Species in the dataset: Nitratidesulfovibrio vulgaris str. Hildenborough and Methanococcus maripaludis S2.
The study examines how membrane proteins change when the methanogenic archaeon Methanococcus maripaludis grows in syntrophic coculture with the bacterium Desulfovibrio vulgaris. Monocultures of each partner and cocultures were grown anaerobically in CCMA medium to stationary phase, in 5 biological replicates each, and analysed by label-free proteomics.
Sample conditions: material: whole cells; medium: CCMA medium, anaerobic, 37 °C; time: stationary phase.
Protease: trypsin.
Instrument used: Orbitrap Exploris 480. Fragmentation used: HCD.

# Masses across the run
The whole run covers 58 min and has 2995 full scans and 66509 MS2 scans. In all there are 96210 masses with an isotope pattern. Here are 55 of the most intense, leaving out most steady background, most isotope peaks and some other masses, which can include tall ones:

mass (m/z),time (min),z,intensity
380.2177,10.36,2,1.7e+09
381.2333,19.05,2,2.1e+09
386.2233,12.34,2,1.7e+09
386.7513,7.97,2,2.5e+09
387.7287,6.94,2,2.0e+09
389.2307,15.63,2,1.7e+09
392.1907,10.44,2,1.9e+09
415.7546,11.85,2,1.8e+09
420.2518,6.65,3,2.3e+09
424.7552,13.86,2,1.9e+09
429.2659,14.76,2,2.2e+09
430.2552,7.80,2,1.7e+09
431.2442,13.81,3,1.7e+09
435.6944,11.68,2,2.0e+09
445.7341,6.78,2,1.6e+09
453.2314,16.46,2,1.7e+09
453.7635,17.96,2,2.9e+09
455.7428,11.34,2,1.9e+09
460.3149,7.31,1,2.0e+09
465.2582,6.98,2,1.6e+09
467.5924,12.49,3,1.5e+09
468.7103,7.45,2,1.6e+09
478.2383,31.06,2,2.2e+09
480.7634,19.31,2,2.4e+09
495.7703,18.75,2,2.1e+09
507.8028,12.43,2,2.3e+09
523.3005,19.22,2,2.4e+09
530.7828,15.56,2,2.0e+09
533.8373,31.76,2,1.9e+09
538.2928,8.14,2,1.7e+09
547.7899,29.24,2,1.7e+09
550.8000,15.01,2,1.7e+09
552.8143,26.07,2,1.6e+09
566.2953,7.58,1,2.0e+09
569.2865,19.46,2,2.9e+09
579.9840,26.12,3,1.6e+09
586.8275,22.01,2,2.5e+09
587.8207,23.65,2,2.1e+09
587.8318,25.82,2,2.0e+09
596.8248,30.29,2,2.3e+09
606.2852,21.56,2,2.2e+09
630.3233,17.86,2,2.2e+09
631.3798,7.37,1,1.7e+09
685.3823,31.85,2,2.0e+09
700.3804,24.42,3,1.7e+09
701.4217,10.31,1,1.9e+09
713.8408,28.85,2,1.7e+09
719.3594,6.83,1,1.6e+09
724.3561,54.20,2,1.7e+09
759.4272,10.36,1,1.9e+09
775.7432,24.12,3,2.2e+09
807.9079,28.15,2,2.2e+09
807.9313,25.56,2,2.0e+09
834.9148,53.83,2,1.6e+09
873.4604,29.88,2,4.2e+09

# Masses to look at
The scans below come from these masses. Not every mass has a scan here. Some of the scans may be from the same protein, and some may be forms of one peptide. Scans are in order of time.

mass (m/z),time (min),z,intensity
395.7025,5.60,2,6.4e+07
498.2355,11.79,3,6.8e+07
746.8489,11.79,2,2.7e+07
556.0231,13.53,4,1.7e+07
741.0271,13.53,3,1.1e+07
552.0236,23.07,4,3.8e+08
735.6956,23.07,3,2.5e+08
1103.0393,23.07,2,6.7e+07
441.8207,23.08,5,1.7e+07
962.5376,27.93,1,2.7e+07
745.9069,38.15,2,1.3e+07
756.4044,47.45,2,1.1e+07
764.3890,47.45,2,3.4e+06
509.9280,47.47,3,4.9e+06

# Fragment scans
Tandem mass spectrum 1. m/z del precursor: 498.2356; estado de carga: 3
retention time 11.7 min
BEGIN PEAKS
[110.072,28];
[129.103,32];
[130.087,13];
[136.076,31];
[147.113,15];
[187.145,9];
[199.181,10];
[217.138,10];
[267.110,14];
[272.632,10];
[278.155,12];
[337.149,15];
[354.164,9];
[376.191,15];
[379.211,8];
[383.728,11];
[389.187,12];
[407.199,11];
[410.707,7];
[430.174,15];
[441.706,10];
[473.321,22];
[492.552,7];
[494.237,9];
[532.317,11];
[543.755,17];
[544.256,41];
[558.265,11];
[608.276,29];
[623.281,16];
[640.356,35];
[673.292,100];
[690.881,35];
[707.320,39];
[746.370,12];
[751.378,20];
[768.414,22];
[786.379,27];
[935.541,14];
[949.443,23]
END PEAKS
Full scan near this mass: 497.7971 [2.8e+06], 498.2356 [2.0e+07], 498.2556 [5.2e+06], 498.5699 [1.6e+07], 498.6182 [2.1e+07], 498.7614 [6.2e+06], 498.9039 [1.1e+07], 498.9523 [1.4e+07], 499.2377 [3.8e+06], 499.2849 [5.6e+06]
Rank 1: TREGNDLYHEMK (prob. 99%)
Protein: ATP synthase subunit beta (atpD, Q72E04, Nitratidesulfovibrio vulgaris)
Marked peaks: 673.292 (b6); 544.256 (y4); 707.320 (y5); 129.103 (y1-18); 136.076 (imm. Y); 608.276 (b10^2); 110.072 (imm. H); 786.379 (b7); 949.443 (b8); 543.755 (b9^2); 337.149 (b6^2); 147.113 (y1); 430.174 (YHE internal); 267.110 (HE internal); 130.087 (y1-17); 278.155 (y2); 389.187 (y3-18); 558.265 (b5); 407.199 (y3); 272.632 (y4^2); 354.164 (y5^2); 410.707 (y6^2)

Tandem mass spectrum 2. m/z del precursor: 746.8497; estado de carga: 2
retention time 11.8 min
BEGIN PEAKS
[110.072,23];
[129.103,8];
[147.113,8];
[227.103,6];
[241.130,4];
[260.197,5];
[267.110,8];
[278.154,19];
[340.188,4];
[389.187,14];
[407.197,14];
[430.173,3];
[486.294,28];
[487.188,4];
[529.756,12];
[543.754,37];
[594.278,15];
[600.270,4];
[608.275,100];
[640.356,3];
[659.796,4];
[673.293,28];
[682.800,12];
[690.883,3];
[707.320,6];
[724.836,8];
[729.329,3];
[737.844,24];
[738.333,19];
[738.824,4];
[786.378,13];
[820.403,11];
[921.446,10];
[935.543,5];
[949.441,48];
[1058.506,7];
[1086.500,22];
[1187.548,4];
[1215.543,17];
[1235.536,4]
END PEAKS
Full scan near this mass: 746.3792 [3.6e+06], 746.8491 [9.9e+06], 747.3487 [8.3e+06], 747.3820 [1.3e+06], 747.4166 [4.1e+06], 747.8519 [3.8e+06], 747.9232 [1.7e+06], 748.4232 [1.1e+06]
The same neutral mass as scan 1, at another charge and at about the same time. The peaks in common include scan 1's b7, b8, b9^2, b10^2, y1, y2, y3 and y5.
Rank 1: TREGNDLYHEMK (prob. 99%)
Protein: ATP synthase subunit beta (atpD, Q72E04, Nitratidesulfovibrio vulgaris)
Marked peaks: 608.275 (b10^2); 949.441 (b8); 543.754 (b9^2); 673.293 (b6); 737.844 (parent-18^2); 110.072 (imm. H); 1086.500 (b9); 278.154 (y2); 738.333 (parent-17^2); 1215.543 (b10); 389.187 (y3-18); 407.197 (y3); 786.378 (b7); 820.403 (y6); 921.446 (a8); 147.113 (y1); 267.110 (HE internal); 129.103 (y1-18); 1058.506 (a9); 707.320 (y5); 241.130 (b2-17); 1235.536 (y10); 1187.548 (a10); 430.173 (YHE internal)

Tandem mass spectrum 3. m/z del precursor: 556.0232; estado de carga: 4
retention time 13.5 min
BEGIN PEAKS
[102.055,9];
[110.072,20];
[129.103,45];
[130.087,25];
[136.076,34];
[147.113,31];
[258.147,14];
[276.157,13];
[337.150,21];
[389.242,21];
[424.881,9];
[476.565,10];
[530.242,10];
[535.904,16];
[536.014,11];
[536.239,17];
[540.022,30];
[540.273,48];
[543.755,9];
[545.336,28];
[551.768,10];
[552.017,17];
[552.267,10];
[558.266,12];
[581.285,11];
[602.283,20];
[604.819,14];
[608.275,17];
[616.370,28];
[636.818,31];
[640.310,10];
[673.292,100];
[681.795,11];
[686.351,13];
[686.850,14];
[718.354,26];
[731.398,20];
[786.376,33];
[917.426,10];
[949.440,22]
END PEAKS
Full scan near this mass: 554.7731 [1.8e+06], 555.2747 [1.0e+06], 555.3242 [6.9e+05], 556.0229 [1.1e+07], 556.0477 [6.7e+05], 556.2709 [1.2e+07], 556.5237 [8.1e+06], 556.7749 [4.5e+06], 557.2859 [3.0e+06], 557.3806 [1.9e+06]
Compared with scan 1, the neutral mass is about 728.38 Da heavier. Recurring here: that scan's b5, b6, b6^2, b7, b8, b9^2, b10^2 and y1. Moved by the same mass, divided by the ion's charge: that scan's y4^2 to 636.818 (y11^2 here), y5^2 to 718.354 (y12^2 here).
Rank 1: TREGNDLYHEM[Oxidation]KDAGVLEK (prob. 99%)
Protein: ATP synthase subunit beta (atpD, Q72E04, Nitratidesulfovibrio vulgaris)
Marked peaks: 673.292 (b6); 540.273 (parent-64^4 iso1); 129.103 (y1-18); 136.076 (imm. Y); 786.376 (b7); 636.818 (y11^2); 147.113 (y1); 540.022 (parent-64^4); 545.336 (y5); 616.370 (y6); 718.354 (y12^2); 130.087 (y1-17); 949.440 (b8); 389.242 (y3); 337.150 (b6^2); 731.398 (y7); 110.072 (imm. H); 536.239 (b13^3 iso1); 552.017 (parent-17^4 iso1); 608.275 (b10^2); 535.904 (b13^3); 258.147 (y2-18); 604.819 (y11-64^2); 686.850 (y12-64^2 iso1); 276.157 (y2); 686.351 (y12-64^2); 558.266 (b5); 681.795 (b11^2); 552.267 (parent-17^4 iso2); 551.768 (parent-17^4); 543.755 (b9^2); 102.055 (imm. E); 424.881 (y11^3)

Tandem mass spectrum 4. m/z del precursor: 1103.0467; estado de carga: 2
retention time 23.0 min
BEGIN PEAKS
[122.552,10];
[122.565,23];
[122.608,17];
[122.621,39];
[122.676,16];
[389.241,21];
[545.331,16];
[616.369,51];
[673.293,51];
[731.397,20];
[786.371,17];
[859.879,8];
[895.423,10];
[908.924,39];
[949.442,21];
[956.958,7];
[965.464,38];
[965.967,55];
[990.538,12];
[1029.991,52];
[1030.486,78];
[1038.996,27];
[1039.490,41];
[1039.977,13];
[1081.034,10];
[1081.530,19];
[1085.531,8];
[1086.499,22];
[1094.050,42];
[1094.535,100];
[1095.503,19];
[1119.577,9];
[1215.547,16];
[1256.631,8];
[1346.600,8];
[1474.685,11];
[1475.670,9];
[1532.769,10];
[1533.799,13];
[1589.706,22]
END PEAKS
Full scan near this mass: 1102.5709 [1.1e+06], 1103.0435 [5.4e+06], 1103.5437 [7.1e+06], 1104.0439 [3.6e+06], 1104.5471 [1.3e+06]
Compared with scan 3, the neutral mass is about 15.98 Da lighter. Shared peaks include scan 3's b6, b7, b8, y3, y5, y6 and y7.
Rank 1: TREGNDLYHEMKDAGVLEK (prob. 99%)
Protein: ATP synthase subunit beta (atpD, Q72E04, Nitratidesulfovibrio vulgaris)
Marked peaks: 1094.535 (parent-17^2); 1030.486 (b18^2 iso1); 965.967 (b17^2 iso1); 1029.991 (b18^2); 616.369 (y6); 673.293 (b6); 908.924 (b16^2); 965.464 (b17^2); 1086.499 (b9); 1589.706 (b13); 949.442 (b8); 389.241 (y3); 731.397 (y7); 786.371 (b7); 1215.547 (b10); 545.331 (y5); 990.538 (y9); 1474.685 (b12); 1532.769 (y13); 1119.577 (y10); 1256.631 (y11); 1346.600 (b11); 956.958 (b17-17^2)

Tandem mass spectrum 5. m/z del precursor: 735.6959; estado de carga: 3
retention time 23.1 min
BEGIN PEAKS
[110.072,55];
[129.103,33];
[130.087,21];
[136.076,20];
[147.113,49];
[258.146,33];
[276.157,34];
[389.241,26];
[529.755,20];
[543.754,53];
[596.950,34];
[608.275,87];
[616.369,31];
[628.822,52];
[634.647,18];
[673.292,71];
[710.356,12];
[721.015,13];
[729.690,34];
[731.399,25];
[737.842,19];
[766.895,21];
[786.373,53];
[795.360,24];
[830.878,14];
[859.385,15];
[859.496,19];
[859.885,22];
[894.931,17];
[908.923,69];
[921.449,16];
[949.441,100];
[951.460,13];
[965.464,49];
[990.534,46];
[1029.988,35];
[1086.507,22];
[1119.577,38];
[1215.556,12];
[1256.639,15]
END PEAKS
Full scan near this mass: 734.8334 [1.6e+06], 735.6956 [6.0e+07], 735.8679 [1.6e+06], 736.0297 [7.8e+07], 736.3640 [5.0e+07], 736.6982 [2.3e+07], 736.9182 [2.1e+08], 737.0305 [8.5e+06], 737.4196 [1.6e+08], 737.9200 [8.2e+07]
The same neutral mass as scan 4, in a different charge state and at about the same time. Shared peaks include that scan's b17^2, b18^2, y3, y6, y7, y9, y10 and y11.
Rank 1: TREGNDLYHEMKDAGVLEK (prob. 99%)
Protein: ATP synthase subunit beta (atpD, Q72E04, Nitratidesulfovibrio vulgaris)
Marked peaks: 949.441 (b8); 608.275 (b10^2); 673.292 (b6); 908.923 (b16^2); 110.072 (imm. H); 543.754 (b9^2); 786.373 (b7); 628.822 (y11^2); 965.464 (b17^2); 147.113 (y1); 990.534 (y9); 1119.577 (y10); 1029.988 (b18^2); 276.157 (y2); 729.690 (parent-18^3); 129.103 (y1-18); 258.146 (y2-18); 616.369 (y6); 389.241 (y3); 731.399 (y7); 795.360 (b13^2); 1086.507 (b9); 859.885 (b15^2 iso1); 130.087 (y1-17); 766.895 (y13^2); 136.076 (imm. Y); 859.496 (y8); 737.842 (b12^2); 921.449 (a8); 1256.639 (y11); 859.385 (b15^2); 830.878 (b14^2); 710.356 (y12^2); 1215.556 (b10)

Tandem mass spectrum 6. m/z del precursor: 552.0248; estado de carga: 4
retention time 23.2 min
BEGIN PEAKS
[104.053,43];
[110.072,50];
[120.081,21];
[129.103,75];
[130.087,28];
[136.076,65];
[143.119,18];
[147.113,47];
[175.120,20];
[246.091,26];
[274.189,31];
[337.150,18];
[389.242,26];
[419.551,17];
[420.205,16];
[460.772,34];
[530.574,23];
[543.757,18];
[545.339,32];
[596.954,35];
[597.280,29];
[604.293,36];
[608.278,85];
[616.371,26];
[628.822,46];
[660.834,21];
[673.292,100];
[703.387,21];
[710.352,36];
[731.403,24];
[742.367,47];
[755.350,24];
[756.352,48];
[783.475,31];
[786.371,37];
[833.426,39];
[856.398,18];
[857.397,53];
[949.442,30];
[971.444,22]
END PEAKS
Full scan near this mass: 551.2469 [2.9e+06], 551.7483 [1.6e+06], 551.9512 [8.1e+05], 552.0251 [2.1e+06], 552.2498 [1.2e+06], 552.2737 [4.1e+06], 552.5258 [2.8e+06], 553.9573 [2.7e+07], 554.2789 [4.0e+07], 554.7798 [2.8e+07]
The same neutral mass as scan 5, in a different charge state and at about the same time. Shared peaks include that scan's b9^2, b10^2, y1, y3, y6, y7, y11^2 and y12^2.
Rank 1: TREGNDLYHEMKDAGVLEK (prob. 99%)
Protein: ATP synthase subunit beta (atpD, Q72E04, Nitratidesulfovibrio vulgaris)
Marked peaks: 673.292 (b6); 608.278 (b10^2); 129.103 (y1-18); 136.076 (imm. Y); 110.072 (imm. H); 147.113 (y1); 628.822 (y11^2); 104.053 (imm. M); 786.371 (b7); 710.352 (y12^2); 545.339 (y5); 949.442 (b8); 130.087 (y1-17); 616.371 (y6); 389.242 (y3); 731.403 (y7); 530.574 (b13^3); 337.150 (b6^2); 543.757 (b9^2); 419.551 (y11^3)

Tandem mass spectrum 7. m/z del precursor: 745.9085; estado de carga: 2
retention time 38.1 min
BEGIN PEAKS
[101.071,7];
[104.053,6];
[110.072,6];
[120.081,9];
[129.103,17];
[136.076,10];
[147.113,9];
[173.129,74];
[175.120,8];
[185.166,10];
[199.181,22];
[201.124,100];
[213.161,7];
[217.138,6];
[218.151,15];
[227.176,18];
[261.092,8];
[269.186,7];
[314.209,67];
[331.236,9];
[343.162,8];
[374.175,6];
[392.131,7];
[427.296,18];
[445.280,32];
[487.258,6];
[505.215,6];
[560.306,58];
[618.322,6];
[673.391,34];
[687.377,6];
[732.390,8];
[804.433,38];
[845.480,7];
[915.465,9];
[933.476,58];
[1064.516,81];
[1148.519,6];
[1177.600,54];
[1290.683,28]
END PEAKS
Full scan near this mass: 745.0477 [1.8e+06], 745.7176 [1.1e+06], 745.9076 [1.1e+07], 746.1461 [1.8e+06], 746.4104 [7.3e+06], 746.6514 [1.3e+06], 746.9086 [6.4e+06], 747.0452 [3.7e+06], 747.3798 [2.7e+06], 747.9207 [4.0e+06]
Rank 1: TVILMEMIN[Deamidated]NIAK (prob. 95%)
Protein: ATP synthase subunit beta (atpD, Q72E04, Nitratidesulfovibrio vulgaris)
Marked peaks: 201.124 (b2); 1064.516 (y9); 173.129 (a2); 314.209 (b3); 560.306 (y5); 933.476 (y8); 1177.600 (y10); 804.433 (y7); 673.391 (y6); 445.280 (y4); 1290.683 (y11); 199.181 (IL-28 internal); 227.176 (IL internal); 427.296 (b4); 129.103 (y1-18); 218.151 (y2); 185.166 (VI-28 internal); 915.465 (y8-18); 331.236 (y3); 147.113 (y1); 343.162 (IN[Deamidated]N internal); 261.092 (ME internal); 213.161 (VI internal); 392.131 (MEM internal); 505.215 (LMEM internal); 104.053 (imm. M); 374.175 (LME internal); 487.258 (ILME internal); 687.377 (b6)

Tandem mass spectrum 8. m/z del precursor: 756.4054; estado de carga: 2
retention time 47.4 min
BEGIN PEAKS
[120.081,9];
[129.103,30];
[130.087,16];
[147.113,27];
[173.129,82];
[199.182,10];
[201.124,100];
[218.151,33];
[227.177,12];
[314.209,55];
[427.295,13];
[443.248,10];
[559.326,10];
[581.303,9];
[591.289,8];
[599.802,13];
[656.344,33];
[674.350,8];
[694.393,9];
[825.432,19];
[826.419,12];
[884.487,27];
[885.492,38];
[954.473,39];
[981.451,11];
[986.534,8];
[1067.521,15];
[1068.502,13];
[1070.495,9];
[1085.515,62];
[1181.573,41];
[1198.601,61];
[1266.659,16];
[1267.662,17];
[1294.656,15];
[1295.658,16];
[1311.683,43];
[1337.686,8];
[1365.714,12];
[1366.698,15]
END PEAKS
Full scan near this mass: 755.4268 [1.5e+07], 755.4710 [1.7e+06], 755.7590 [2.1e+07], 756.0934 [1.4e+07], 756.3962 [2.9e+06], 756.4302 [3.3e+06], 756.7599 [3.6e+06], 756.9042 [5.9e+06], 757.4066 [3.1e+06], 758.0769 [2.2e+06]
Rank 1: no confident match

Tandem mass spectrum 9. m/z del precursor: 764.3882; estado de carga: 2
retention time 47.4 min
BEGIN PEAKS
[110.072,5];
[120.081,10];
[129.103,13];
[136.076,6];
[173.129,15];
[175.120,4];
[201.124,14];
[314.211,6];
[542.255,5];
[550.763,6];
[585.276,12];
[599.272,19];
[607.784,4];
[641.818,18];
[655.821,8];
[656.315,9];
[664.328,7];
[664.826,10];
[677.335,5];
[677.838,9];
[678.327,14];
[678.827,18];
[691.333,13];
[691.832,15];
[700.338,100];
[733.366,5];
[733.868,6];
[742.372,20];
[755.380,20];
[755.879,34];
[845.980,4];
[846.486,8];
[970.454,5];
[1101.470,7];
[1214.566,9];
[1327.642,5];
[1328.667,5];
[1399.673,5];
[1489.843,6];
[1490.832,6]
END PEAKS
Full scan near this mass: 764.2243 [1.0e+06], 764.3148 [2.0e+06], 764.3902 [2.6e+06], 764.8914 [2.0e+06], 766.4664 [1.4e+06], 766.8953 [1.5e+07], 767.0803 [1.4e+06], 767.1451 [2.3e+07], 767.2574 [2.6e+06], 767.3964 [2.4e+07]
Rank 1: TVILMEMINNIAK + a calcium ion in place of two protons (+37.947 Da) (site open) (prob. 40%)
Protein: ATP synthase subunit beta (atpD, Q72E04, Nitratidesulfovibrio vulgaris), if the peptide is right
Marked peaks: 755.879 (parent-17^2); 755.380 (parent-18^2); 599.272 (y10-17^2); 173.129 (a2); 201.124 (b2); 129.103 (y1-18); 664.826 (y11^2 iso1); 1214.566 (y10); 655.821 (y11-17^2); 1101.470 (y9); 664.328 (y11^2); 314.211 (b3); 1327.642 (y11); 607.784 (y10^2)

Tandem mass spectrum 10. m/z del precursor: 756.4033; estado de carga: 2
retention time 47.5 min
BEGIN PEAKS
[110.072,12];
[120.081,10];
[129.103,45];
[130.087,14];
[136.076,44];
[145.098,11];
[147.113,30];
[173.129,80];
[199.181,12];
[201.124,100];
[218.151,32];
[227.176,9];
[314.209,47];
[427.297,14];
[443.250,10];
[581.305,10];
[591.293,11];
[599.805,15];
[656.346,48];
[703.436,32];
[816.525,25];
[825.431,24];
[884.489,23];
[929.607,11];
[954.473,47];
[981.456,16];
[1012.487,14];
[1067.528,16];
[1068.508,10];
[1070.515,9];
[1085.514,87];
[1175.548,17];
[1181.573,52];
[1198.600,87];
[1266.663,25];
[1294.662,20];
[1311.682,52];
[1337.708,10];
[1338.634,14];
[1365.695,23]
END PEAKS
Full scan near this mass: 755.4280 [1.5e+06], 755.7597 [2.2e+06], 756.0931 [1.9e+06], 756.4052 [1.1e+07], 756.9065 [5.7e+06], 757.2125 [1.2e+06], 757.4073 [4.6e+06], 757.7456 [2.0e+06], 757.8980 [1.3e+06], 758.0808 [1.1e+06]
Rank 1: no peptide assigned

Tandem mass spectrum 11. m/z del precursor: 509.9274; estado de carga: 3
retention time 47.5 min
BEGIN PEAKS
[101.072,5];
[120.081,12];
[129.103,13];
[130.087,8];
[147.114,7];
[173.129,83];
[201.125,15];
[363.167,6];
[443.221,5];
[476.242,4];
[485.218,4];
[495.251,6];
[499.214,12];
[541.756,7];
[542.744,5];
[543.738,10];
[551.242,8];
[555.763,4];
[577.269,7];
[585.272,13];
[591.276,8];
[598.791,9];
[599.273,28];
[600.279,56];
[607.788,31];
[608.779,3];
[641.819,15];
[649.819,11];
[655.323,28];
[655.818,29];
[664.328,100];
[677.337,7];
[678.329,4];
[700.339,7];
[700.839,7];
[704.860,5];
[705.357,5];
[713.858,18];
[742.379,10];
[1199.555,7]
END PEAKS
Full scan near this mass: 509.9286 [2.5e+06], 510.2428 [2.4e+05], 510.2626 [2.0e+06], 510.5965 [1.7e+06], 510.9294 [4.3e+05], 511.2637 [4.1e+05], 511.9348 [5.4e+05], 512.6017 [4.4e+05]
Rank 1: TVILMEMINNIAK with a calcium ion in place of two protons (+37.947 Da); the site is not settled (prob. 40%)
Protein: ATP synthase subunit beta (atpD, Q72E04, Nitratidesulfovibrio vulgaris), if the peptide is right
Marked peaks: 664.328 (y11^2); 173.129 (a2); 607.788 (y10^2); 655.818 (y11-17^2); 599.273 (y10-17^2); 655.323 (y11-18^2); 713.858 (y12^2); 201.125 (b2); 129.103 (y1-18); 130.087 (y1-17); 551.242 (y9^2); 147.114 (y1); 443.221 (y11^3); 705.357 (y12-17^2); 704.860 (y12-18^2); 476.242 (y12^3)

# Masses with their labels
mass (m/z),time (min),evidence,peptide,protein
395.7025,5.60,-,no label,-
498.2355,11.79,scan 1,TREGNDLYHEMK,atpD
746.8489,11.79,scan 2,TREGNDLYHEMK,atpD
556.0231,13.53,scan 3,TREGNDLYHEM[Oxidation]KDAGVLEK,atpD
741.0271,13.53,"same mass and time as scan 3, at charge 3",TREGNDLYHEM[Oxidation]KDAGVLEK,atpD
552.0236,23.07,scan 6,TREGNDLYHEMKDAGVLEK,atpD
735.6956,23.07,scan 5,TREGNDLYHEMKDAGVLEK,atpD
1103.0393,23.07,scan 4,TREGNDLYHEMKDAGVLEK,atpD
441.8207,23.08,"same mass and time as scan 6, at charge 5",TREGNDLYHEMKDAGVLEK,atpD
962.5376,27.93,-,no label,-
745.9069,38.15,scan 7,TVILMEMIN[Deamidated]NIAK,atpD
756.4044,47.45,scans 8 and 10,no label,-
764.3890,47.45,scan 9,"TVILMEMINNIAK plus a calcium ion in place of two protons (+37.947 Da), site not determined (only a guess)","atpD, if the peptide is right"
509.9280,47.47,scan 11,"TVILMEMINNIAK and a calcium ion in place of two protons (+37.947 Da), position not fixed by the fragments (only a guess)","atpD, if the peptide is right"

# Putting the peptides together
- Scans 1, 2, 3, 4, 5, 6 and 7: 3 peptides of ATP synthase subunit beta (atpD, Q72E04, Nitratidesulfovibrio vulgaris). These scans cover residues 163-175 and 190-208 of its 470 residues. Scans 9 and 11 may belong here too.